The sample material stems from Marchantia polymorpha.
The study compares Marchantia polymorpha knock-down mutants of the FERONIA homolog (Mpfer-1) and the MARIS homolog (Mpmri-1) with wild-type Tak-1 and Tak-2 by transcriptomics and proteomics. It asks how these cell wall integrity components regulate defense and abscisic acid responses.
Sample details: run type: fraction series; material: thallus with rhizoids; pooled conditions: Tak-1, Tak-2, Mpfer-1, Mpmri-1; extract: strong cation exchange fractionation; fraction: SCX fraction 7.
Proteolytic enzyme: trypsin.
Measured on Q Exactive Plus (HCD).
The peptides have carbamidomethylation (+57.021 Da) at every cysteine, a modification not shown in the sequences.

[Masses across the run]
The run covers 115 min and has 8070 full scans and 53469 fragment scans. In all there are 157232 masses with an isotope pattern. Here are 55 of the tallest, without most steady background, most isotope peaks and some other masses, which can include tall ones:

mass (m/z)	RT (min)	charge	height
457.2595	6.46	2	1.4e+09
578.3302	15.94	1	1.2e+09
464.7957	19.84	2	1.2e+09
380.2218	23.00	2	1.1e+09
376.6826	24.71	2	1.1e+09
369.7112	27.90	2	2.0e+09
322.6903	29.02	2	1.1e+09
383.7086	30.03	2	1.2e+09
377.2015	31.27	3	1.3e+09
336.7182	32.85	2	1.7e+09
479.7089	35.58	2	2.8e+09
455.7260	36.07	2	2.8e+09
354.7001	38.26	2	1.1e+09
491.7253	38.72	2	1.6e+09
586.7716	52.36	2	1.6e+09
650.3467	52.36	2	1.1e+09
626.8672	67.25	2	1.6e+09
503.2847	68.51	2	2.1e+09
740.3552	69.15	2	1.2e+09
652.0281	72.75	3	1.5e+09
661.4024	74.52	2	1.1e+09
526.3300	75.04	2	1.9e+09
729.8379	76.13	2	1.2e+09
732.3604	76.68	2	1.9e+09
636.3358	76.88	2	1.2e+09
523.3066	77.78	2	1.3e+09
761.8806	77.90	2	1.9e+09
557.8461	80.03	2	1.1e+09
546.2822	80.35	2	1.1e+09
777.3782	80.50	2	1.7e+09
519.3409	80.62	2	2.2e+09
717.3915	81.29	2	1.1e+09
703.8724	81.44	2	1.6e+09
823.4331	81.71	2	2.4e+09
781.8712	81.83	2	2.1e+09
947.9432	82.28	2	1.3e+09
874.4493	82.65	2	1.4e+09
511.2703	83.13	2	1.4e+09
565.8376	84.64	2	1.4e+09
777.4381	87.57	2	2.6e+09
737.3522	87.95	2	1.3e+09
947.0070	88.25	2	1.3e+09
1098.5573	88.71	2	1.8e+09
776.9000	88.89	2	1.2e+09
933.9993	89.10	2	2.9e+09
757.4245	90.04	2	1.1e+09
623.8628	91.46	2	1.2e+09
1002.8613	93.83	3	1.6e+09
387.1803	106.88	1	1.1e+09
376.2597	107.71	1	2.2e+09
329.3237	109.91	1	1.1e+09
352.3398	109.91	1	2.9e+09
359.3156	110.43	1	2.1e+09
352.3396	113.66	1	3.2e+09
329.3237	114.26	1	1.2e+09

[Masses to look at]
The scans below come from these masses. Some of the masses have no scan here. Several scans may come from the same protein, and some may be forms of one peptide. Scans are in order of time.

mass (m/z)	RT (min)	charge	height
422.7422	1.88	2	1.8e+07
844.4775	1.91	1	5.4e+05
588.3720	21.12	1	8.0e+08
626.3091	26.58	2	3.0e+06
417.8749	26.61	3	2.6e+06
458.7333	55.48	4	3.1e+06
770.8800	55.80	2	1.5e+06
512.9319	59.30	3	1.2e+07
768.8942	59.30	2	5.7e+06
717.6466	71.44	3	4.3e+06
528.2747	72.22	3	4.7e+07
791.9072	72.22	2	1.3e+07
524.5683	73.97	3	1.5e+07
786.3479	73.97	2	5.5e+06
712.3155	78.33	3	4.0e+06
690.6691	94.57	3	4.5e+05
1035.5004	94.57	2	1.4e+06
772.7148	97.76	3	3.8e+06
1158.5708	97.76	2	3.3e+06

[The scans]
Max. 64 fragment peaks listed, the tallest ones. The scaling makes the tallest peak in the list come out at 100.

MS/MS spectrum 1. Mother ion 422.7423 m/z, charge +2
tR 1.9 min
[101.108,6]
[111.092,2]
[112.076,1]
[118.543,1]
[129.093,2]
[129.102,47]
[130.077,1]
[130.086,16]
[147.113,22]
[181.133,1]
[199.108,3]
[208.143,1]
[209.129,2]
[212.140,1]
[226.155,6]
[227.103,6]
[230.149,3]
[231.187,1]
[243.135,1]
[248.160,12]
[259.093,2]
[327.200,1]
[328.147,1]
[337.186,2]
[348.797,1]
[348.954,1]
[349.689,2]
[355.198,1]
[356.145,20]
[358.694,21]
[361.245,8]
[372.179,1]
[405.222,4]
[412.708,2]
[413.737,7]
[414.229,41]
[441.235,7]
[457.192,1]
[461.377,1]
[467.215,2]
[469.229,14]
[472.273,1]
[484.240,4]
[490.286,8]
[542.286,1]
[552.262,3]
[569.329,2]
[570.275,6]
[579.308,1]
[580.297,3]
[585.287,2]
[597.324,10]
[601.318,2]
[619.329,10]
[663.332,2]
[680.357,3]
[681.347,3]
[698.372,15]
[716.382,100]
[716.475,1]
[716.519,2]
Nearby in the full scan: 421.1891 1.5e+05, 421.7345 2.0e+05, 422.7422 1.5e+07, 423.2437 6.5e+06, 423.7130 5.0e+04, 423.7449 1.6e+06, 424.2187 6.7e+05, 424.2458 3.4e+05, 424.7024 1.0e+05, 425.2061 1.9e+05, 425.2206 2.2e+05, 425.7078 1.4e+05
Call: KPEEITK
Reliability: 99%
Protein: Histidine kinase/HSP90-like ATPase domain-containing protein (AXG93_4689s1050, A0A176WK91)
Labelled peaks:
147.113 → y1
248.160 → y2
361.245 → y3
490.286 → y4
619.329 → y5
716.382 → y6
358.694 → y6^2
226.155 → b2
355.198 → b3
484.240 → b4
597.324 → b5
698.372 → b6
349.689 → b6^2
129.102 → y1-H2O
130.086 → y1-NH3
230.149 → y2-H2O
472.273 → y4-H2O
601.318 → y5-H2O
208.143 → b2-H2O
209.129 → b2-NH3
337.186 → b3-H2O
467.215 → b4-NH3
579.308 → b5-H2O
580.297 → b5-NH3
680.357 → b6-H2O
681.347 → b6-NH3
101.108 → a1
327.200 → a3
569.329 → a5
413.737 → p-H2O^2
414.229 → p-NH3^2
199.108 → internal PE-CO
227.103 → internal PE
243.135 → internal EI
259.093 → internal EE
356.145 → internal PEE
372.179 → internal EEI
469.229 → internal PEEI
570.275 → internal PEEIT

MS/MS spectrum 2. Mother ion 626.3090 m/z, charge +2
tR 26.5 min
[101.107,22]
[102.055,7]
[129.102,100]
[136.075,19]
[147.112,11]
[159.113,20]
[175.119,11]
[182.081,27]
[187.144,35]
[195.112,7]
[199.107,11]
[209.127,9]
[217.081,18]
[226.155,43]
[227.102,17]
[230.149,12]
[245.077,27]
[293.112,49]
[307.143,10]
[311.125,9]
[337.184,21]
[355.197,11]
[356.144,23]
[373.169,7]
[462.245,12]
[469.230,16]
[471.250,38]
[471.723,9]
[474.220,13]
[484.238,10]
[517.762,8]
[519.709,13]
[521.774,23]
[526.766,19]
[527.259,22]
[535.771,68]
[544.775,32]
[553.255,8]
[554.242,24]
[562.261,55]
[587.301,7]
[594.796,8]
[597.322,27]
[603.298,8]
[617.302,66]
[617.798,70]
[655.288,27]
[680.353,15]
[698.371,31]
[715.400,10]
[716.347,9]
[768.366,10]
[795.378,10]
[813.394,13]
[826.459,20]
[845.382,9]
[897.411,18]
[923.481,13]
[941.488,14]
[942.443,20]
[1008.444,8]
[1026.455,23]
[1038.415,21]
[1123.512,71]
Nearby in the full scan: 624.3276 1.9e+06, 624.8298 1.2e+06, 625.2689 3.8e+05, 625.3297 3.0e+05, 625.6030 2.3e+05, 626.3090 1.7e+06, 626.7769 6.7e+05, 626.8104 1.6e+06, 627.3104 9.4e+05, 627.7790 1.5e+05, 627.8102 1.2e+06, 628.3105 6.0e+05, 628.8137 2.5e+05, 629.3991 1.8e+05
Relative to scan 1, this peptide measures about 407.13 Da heavier. The peaks in common include scan 1's b2, b3, b4, b5 and b6. Moved by the same mass: that scan's y1 to 554.242 (y4 here), y2 to 655.288 (y5 here), y3 to 768.366 (y6 here), y4 to 897.411 (y7 here), y5 to 1026.455 (y8 here).
Call: KPEEITKDEY
Reliability: 99%
Protein: Histidine kinase/HSP90-like ATPase domain-containing protein (AXG93_4689s1050, A0A176WK91)
Labelled peaks:
182.081 → y1
311.125 → y2
554.242 → y4
655.288 → y5
768.366 → y6
897.411 → y7
1026.455 → y8
1123.512 → y9
562.261 → y9^2
226.155 → b2
355.197 → b3
484.238 → b4
597.322 → b5
698.371 → b6
826.459 → b7
941.488 → b8
471.250 → b8^2
535.771 → b9^2
293.112 → y2-H2O
1008.444 → y8-H2O
553.255 → y9-H2O^2
209.127 → b2-NH3
337.184 → b3-H2O
680.353 → b6-H2O
923.481 → b8-H2O
462.245 → b8-H2O^2
526.766 → b9-H2O^2
527.259 → b9-NH3^2
101.107 → a1
617.302 → p-H2O^2
617.798 → p-NH3^2
199.107 → internal PE-CO
217.081 → internal DE-CO
227.102 → internal PE
230.149 → internal TK
245.077 → internal DE
356.144 → internal PEE
373.169 → internal KDE
469.230 → internal PEEI
474.220 → internal TKDE
102.055 → imm E
136.075 → imm Y

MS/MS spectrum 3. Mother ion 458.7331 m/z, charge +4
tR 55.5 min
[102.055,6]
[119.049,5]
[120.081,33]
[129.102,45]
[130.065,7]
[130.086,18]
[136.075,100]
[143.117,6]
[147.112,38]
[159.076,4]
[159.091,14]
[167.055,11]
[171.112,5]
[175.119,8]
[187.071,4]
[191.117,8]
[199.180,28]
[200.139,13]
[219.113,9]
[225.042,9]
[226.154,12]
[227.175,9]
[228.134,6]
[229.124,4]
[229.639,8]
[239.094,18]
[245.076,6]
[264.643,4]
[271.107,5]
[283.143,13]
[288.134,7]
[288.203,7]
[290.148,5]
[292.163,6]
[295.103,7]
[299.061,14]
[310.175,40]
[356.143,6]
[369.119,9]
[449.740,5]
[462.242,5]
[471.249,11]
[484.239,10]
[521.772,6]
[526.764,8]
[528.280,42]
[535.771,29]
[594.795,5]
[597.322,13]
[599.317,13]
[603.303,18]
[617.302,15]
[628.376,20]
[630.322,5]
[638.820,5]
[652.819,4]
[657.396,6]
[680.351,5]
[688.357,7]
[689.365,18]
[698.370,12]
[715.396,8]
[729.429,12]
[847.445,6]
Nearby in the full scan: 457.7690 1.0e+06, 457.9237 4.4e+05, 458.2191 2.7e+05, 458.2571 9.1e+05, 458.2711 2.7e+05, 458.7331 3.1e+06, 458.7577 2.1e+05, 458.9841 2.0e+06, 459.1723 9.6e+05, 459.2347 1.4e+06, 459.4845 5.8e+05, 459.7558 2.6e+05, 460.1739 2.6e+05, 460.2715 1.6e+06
Relative to scan 2, this peptide measures about 580.30 Da heavier. Recurring here: scan 2's b2, b4, b5, b6, b8^2 and b9^2.
Call: KPEEITKDEYAAFYK
Reliability: 99%
Protein: Histidine kinase/HSP90-like ATPase domain-containing protein (AXG93_4689s1050, A0A176WK91)
Labelled peaks:
147.112 → y1
310.175 → y2
229.124 → y3^2
528.280 → y4
264.643 → y4^2
599.317 → y5
226.154 → b2
484.239 → b4
597.322 → b5
698.370 → b6
471.249 → b8^2
535.771 → b9^2
617.302 → b10^2
652.819 → b11^2
129.102 → y1-H2O
130.086 → y1-NH3
292.163 → y2-H2O
462.242 → b8-H2O^2
526.764 → b9-H2O^2
191.117 → internal AF-CO
219.113 → internal AF
245.076 → internal DE
290.148 → internal AAF
356.143 → internal PEE
102.055 → imm E
120.081 → imm F
136.075 → imm Y

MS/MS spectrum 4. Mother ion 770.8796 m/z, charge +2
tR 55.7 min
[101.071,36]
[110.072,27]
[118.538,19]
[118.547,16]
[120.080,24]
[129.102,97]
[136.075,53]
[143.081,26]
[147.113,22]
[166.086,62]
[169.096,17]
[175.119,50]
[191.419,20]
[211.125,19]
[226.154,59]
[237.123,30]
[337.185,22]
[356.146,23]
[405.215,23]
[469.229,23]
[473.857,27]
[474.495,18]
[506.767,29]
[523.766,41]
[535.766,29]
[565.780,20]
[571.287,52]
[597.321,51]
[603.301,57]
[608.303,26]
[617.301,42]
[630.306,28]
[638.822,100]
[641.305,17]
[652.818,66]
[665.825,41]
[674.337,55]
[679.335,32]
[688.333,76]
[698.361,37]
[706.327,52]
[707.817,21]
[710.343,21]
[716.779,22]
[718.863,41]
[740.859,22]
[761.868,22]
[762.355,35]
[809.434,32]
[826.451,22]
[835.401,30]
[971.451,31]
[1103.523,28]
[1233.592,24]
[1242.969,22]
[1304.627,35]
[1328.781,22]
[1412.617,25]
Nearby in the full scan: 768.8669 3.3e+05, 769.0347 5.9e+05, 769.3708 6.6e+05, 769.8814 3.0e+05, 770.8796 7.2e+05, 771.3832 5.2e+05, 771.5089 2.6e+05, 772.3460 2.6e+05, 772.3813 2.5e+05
Compared with scan 2, this peptide measures about 289.14 Da heavier. Shared peaks include that scan's b2, b5, b6, b7 and b9^2.
Call: KPEEITKDEYAAF
Reliability: 99%
Protein: Histidine kinase/HSP90-like ATPase domain-containing protein (AXG93_4689s1050, A0A176WK91)
Labelled peaks:
166.086 → y1
237.123 → y2
226.154 → b2
597.321 → b5
698.361 → b6
826.451 → b7
535.766 → b9^2
1233.592 → b10
617.301 → b10^2
1304.627 → b11
652.818 → b11^2
688.333 → b12^2
337.185 → b3-H2O
809.434 → b7-NH3
405.215 → b7-NH3^2
608.303 → b10-H2O^2
679.335 → b12-H2O^2
761.868 → p-H2O^2
762.355 → p-NH3^2
356.146 → internal PEE
469.229 → internal PEEI
120.080 → imm F
136.075 → imm Y

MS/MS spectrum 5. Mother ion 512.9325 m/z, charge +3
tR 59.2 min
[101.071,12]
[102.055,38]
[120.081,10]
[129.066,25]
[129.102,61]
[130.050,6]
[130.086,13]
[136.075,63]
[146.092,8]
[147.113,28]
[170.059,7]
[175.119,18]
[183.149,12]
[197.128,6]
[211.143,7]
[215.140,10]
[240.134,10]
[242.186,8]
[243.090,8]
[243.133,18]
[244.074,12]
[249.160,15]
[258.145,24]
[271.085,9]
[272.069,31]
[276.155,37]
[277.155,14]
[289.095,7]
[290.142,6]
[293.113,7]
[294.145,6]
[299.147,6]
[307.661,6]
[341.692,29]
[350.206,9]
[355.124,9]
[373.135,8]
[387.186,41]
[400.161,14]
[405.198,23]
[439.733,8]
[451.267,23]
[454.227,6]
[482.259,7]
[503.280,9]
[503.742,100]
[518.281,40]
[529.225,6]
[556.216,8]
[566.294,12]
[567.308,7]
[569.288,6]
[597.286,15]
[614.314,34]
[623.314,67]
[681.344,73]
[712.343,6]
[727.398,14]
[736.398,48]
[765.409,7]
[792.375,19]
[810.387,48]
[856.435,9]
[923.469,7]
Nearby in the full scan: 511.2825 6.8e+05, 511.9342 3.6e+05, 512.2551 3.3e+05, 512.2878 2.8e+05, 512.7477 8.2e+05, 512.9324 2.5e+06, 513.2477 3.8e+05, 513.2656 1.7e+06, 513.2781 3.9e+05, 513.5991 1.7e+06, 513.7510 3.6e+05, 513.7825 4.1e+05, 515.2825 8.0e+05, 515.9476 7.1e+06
Call: LKEDQLEYLEEK
Reliability: 99%
Protein: Histidine kinase/HSP90-like ATPase domain-containing protein (AXG93_4689s1050, A0A176WK91)
Labelled peaks:
147.113 → y1
276.155 → y2
405.198 → y3
518.281 → y4
681.344 → y5
810.387 → y6
923.469 → y7
712.343 → y11^2
242.186 → b2
614.314 → b5
307.661 → b5^2
727.398 → b6
856.435 → b7
129.102 → y1-H2O
130.086 → y1-NH3
258.145 → y2-H2O
387.186 → y3-H2O
792.375 → y6-H2O
597.286 → b5-NH3
299.147 → b5-NH3^2
215.140 → internal LE-CO
243.133 → internal LE
249.160 → internal YL-CO
277.155 → internal YL
293.113 → internal EY
355.124 → internal EDQ-H2O
373.135 → internal EDQ
101.071 → imm Q
102.055 → imm E
136.075 → imm Y

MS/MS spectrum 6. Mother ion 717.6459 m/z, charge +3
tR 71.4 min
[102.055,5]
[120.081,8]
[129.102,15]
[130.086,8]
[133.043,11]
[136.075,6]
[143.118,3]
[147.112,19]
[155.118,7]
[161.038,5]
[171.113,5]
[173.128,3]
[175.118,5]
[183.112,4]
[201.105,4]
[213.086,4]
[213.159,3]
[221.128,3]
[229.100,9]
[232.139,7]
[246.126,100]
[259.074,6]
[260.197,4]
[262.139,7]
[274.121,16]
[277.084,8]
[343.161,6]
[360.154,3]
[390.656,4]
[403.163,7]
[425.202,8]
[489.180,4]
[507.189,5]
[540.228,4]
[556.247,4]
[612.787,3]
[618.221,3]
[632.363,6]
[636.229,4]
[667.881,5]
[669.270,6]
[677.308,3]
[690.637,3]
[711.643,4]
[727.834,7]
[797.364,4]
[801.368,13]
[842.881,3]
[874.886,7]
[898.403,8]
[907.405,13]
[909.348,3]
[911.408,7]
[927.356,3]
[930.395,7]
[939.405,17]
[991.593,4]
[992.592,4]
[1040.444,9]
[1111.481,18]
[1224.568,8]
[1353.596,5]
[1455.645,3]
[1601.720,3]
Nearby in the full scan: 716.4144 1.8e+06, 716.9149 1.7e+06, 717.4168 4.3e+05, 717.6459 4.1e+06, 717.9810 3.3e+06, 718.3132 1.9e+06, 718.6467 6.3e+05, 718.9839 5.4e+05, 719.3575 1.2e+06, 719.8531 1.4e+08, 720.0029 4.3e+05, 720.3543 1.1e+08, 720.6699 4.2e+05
Call: CIEM[Oxidation]FTEIAENKEDYDK
Reliability: 99%
Protein: Histidine kinase/HSP90-like ATPase domain-containing protein (AXG93_4689s1050, A0A176WK91)
Labelled peaks:
147.112 → y1
262.139 → y2
425.202 → y3
540.228 → y4
669.270 → y5
797.364 → y6
911.408 → y7
556.247 → y9^2
1224.568 → y10
612.787 → y10^2
677.308 → y11^2
727.834 → y12^2
1601.720 → y13
801.368 → y13^2
874.886 → y14^2
939.405 → y15^2
274.121 → b2
403.163 → b3
927.356 → b7
1040.444 → b8
1111.481 → b9
129.102 → y1-H2O
130.086 → y1-NH3
842.881 → y14-CH4SO^2
907.405 → y15-CH4SO^2
930.395 → y15-H2O^2
909.348 → b7-H2O
133.043 → a1
246.126 → a2
711.643 → p-H2O^3
259.074 → internal EM[Oxidation]-H2O
277.084 → internal EM[Oxidation]
102.055 → imm E
120.081 → imm F
136.075 → imm Y

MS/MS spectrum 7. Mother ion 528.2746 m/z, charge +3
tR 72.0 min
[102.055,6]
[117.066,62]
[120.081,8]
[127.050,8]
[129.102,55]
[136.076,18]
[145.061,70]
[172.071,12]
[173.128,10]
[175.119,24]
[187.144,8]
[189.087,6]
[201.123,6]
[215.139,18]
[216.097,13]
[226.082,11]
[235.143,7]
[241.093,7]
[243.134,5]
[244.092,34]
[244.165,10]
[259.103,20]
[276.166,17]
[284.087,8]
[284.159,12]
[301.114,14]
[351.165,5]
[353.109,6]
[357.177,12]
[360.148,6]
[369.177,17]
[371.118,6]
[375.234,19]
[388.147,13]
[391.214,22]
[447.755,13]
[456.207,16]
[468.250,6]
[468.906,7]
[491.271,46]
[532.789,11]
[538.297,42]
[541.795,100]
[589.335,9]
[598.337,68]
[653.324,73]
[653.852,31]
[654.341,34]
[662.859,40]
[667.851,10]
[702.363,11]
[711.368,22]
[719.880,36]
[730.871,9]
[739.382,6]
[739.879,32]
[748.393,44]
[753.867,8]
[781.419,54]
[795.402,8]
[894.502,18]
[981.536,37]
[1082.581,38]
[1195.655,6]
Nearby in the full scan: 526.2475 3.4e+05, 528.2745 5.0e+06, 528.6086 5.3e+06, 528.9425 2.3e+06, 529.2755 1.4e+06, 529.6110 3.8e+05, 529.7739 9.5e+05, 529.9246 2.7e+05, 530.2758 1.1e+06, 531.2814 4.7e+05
Call: SGNELTSLKDYVTR
Reliability: 99%
Protein: Histidine kinase/HSP90-like ATPase domain-containing protein (AXG93_4689s1050, A0A176WK91)
Labelled peaks:
175.119 → y1
276.166 → y2
375.234 → y3
538.297 → y4
653.324 → y5
781.419 → y6
391.214 → y6^2
894.502 → y7
447.755 → y7^2
981.536 → y8
491.271 → y8^2
1082.581 → y9
541.795 → y9^2
598.337 → y10^2
662.859 → y11^2
719.880 → y12^2
748.393 → y13^2
145.061 → b2
259.103 → b3
388.147 → b4
532.789 → y9-H2O^2
589.335 → y10-H2O^2
653.852 → y11-H2O^2
654.341 → y11-NH3^2
711.368 → y12-NH3^2
739.382 → y13-H2O^2
739.879 → y13-NH3^2
127.050 → b2-H2O
241.093 → b3-H2O
371.118 → b4-NH3
117.066 → a2
360.148 → a4
172.071 → internal GN
173.128 → internal SL-CO
187.144 → internal LT-CO
189.087 → internal TS
201.123 → internal SL
215.139 → internal LT
216.097 → internal NE-CO
226.082 → internal NE-H2O
243.134 → internal EL
244.092 → internal NE
301.114 → internal GNE
357.177 → internal NEL
102.055 → imm E
136.076 → imm Y

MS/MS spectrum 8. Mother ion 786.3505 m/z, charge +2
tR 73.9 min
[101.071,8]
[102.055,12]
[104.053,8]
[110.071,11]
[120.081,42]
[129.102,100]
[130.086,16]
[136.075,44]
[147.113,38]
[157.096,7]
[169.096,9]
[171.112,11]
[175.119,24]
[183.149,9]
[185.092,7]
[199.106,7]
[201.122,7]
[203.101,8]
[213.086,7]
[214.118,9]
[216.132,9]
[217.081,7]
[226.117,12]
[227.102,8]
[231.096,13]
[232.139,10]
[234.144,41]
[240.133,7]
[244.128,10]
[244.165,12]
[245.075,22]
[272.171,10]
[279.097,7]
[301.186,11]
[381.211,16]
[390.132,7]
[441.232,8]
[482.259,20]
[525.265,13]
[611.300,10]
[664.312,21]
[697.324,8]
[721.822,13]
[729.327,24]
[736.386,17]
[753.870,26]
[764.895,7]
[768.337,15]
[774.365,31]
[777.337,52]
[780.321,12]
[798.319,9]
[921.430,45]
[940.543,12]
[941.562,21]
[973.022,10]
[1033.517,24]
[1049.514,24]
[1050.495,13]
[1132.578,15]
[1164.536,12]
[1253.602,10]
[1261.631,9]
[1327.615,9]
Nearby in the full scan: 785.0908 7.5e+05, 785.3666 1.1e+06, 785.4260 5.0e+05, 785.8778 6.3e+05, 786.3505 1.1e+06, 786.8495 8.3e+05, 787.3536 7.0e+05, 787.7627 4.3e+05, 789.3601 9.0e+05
Call: EDYDKFYETFSK
Reliability: 99%
Protein: Histidine kinase/HSP90-like ATPase domain-containing protein (AXG93_4689s1050, A0A176WK91)
Labelled peaks:
147.113 → y1
234.144 → y2
381.211 → y3
482.259 → y4
611.300 → y5
774.365 → y6
921.430 → y7
1049.514 → y8
525.265 → y8^2
1327.615 → y10
664.312 → y10^2
721.822 → y11^2
245.075 → b2
798.319 → b6
129.102 → y1-H2O
130.086 → y1-NH3
216.132 → y2-H2O
390.132 → b3-H2O
780.321 → b6-H2O
102.055 → a1
217.081 → a2
777.337 → p-H2O^2
203.101 → internal ET-CO
213.086 → internal ET-H2O
231.096 → internal ET
244.128 → internal DK
279.097 → internal DY
120.081 → imm F
136.075 → imm Y

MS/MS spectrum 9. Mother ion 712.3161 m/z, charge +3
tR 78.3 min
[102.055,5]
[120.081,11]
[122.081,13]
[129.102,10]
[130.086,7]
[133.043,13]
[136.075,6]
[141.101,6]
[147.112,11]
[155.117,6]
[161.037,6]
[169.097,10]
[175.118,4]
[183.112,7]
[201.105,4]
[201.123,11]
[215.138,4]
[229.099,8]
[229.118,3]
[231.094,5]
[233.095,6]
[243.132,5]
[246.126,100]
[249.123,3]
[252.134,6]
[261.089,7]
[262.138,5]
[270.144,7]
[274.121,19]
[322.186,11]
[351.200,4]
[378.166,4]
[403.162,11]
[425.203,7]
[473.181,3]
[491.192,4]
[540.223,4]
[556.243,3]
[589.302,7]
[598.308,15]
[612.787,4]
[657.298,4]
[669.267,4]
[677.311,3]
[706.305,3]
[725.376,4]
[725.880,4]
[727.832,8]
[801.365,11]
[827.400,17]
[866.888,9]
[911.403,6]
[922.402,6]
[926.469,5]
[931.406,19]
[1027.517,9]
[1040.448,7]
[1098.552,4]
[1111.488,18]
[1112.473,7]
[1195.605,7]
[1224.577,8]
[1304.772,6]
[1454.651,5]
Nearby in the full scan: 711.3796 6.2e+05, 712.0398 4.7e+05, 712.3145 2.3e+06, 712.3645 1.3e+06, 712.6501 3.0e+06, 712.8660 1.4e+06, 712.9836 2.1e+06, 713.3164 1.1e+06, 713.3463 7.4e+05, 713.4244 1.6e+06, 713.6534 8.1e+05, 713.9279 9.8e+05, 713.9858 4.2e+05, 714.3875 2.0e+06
Relative to scan 6, this peptide measures about 15.99 Da lighter. Shared peaks include that scan's y5, y7, y9^2, y10, y10^2, y11^2, y12^2 and y13^2. Shifted by that mass, divided by the ion's charge: that scan's y14^2 to 866.888, y15^2 to 931.406.
Call: CIEMFTEIAENKEDYDK
Reliability: 99%
Protein: Histidine kinase/HSP90-like ATPase domain-containing protein (AXG93_4689s1050, A0A176WK91)
Labelled peaks:
147.112 → y1
262.138 → y2
425.203 → y3
540.223 → y4
669.267 → y5
911.403 → y7
1040.448 → y8
1111.488 → y9
556.243 → y9^2
1224.577 → y10
612.787 → y10^2
677.311 → y11^2
1454.651 → y12
727.832 → y12^2
801.365 → y13^2
866.888 → y14^2
931.406 → y15^2
274.121 → b2
403.162 → b3
129.102 → y1-H2O
130.086 → y1-NH3
922.402 → y15-H2O^2
133.043 → a1
246.126 → a2
706.305 → p-H2O^3
215.138 → internal IE-CO
231.094 → internal TE
233.095 → internal EM-CO
243.132 → internal IE
249.123 → internal FT
261.089 → internal EM
378.166 → internal FTE
102.055 → imm E
120.081 → imm F
136.075 → imm Y

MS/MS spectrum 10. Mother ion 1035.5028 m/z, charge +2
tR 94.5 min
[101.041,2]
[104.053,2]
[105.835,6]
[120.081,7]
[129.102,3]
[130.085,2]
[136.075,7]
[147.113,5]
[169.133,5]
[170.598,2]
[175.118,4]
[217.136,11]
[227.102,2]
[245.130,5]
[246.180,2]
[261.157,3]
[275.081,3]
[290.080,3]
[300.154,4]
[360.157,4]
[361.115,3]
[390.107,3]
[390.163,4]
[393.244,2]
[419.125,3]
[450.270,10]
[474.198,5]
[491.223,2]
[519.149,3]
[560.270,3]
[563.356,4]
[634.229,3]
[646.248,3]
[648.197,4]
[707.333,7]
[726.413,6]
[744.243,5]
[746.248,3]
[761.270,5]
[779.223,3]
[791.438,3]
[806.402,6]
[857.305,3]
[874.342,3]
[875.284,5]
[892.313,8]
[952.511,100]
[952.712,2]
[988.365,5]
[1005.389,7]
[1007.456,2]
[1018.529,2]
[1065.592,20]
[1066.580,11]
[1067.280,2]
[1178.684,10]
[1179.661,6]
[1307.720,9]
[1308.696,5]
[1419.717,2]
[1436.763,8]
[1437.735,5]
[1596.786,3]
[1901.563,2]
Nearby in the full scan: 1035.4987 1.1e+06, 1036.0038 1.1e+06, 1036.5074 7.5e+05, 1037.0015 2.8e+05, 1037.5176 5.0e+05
Call: IMDNCEELIPEYLGFVK
Reliability: 99%
Protein: Histidine kinase/HSP90-like ATPase domain-containing protein (AXG93_4689s1050, A0A176WK91)
Labelled peaks:
147.113 → y1
246.180 → y2
393.244 → y3
450.270 → y4
563.356 → y5
726.413 → y6
952.511 → y8
1065.592 → y9
1178.684 → y10
1307.720 → y11
1436.763 → y12
1596.786 → y13
245.130 → b2
360.157 → b3
474.198 → b4
634.229 → b5
892.313 → b7
1005.389 → b8
129.102 → y1-H2O
130.085 → y1-NH3
1419.717 → y12-NH3
746.248 → b6-NH3
875.284 → b7-NH3
988.365 → b8-NH3
217.136 → a2
227.102 → internal PE
275.081 → internal NC
290.080 → internal CE
361.115 → internal MDN
390.107 → internal DNC
390.163 → internal PEY
519.149 → internal DNCE
560.270 → internal PEYLG
707.333 → internal PEYLGF
104.053 → imm M
120.081 → imm F
136.075 → imm Y

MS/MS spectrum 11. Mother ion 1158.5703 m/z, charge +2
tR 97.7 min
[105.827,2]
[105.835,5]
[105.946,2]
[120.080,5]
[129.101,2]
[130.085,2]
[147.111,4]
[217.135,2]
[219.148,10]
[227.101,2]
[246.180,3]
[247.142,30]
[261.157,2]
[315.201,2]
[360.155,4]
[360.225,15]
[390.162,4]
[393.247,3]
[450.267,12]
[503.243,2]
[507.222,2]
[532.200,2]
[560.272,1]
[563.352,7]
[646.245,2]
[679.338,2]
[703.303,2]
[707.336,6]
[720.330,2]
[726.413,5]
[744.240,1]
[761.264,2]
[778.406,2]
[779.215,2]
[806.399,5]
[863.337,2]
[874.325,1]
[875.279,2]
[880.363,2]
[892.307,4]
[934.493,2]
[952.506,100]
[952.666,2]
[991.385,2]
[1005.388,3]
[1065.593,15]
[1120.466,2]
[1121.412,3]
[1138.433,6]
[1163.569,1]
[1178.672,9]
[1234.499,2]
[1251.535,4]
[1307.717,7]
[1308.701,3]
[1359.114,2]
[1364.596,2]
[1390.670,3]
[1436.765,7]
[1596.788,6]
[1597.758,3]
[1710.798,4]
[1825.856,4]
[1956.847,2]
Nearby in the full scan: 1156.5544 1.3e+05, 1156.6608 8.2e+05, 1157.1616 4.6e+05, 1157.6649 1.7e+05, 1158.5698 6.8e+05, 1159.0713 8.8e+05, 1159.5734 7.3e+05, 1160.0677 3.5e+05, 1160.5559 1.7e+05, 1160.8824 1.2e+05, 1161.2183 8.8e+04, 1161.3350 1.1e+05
Against scan 10, this peptide measures about 246.14 Da heavier. Shared peaks include that scan's y5, y6, y8, y9, y10, y11, y12 and y13. Moved by the same mass: that scan's b4 to 720.330 (b6 here), b5 to 880.363 (b7 here), b8 to 1251.535 (b10 here).
Call: VFIMDNCEELIPEYLGFVK
Reliability: 99%
Protein: Histidine kinase/HSP90-like ATPase domain-containing protein (AXG93_4689s1050, A0A176WK91)
Labelled peaks:
147.111 → y1
246.180 → y2
393.247 → y3
450.267 → y4
563.352 → y5
726.413 → y6
952.506 → y8
1065.593 → y9
1178.672 → y10
1307.717 → y11
1436.765 → y12
1596.788 → y13
1825.856 → y15
247.142 → b2
360.225 → b3
720.330 → b6
880.363 → b7
1251.535 → b10
129.101 → y1-H2O
130.085 → y1-NH3
934.493 → y8-H2O
703.303 → b6-NH3
863.337 → b7-NH3
991.385 → b8-H2O
1121.412 → b9-NH3
1234.499 → b10-NH3
219.148 → a2
227.101 → internal PE
261.157 → internal FI
360.155 → internal IMD
390.162 → internal PEY
503.243 → internal IPEY
507.222 → internal FIMD
532.200 → internal CEEL
560.272 → internal PEYLG
707.336 → internal PEYLGF
120.080 → imm F

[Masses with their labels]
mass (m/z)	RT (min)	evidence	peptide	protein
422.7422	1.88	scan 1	KPEEITK	Histidine kinase/HSP90-like ATPase domain-containing protein (A0A176WK91)
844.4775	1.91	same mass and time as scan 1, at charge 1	KPEEITK	Histidine kinase/HSP90-like ATPase domain-containing protein (A0A176WK91)
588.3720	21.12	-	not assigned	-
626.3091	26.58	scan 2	KPEEITKDEY	Histidine kinase/HSP90-like ATPase domain-containing protein (A0A176WK91)
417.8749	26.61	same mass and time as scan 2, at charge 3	KPEEITKDEY	Histidine kinase/HSP90-like ATPase domain-containing protein (A0A176WK91)
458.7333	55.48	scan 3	KPEEITKDEYAAFYK	Histidine kinase/HSP90-like ATPase domain-containing protein (A0A176WK91)
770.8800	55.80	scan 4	KPEEITKDEYAAF	Histidine kinase/HSP90-like ATPase domain-containing protein (A0A176WK91)
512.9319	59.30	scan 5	LKEDQLEYLEEK	Histidine kinase/HSP90-like ATPase domain-containing protein (A0A176WK91)
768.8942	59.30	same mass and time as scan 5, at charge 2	LKEDQLEYLEEK	Histidine kinase/HSP90-like ATPase domain-containing protein (A0A176WK91)
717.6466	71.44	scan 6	CIEM[Oxidation]FTEIAENKEDYDK	Histidine kinase/HSP90-like ATPase domain-containing protein (A0A176WK91)
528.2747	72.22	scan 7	SGNELTSLKDYVTR	Histidine kinase/HSP90-like ATPase domain-containing protein (A0A176WK91)
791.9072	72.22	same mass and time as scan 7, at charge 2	SGNELTSLKDYVTR	Histidine kinase/HSP90-like ATPase domain-containing protein (A0A176WK91)
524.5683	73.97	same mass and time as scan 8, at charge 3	EDYDKFYETFSK	Histidine kinase/HSP90-like ATPase domain-containing protein (A0A176WK91)
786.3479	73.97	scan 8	EDYDKFYETFSK	Histidine kinase/HSP90-like ATPase domain-containing protein (A0A176WK91)
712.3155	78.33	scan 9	CIEMFTEIAENKEDYDK	Histidine kinase/HSP90-like ATPase domain-containing protein (A0A176WK91)
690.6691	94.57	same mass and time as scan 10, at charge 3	IMDNCEELIPEYLGFVK	Histidine kinase/HSP90-like ATPase domain-containing protein (A0A176WK91)
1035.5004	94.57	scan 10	IMDNCEELIPEYLGFVK	Histidine kinase/HSP90-like ATPase domain-containing protein (A0A176WK91)
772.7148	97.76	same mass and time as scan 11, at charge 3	VFIMDNCEELIPEYLGFVK	Histidine kinase/HSP90-like ATPase domain-containing protein (A0A176WK91)
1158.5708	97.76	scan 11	VFIMDNCEELIPEYLGFVK	Histidine kinase/HSP90-like ATPase domain-containing protein (A0A176WK91)

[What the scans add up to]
- Scans 1, 2, 3, 4, 5, 6, 7, 8, 9, 10 and 11: 10 peptides of Histidine kinase/HSP90-like ATPase domain-containing protein (AXG93_4689s1050, A0A176WK91). These scans cover residues 184-195, 275-289, 343-361, 395-418 and 445-458 of its 703 residues.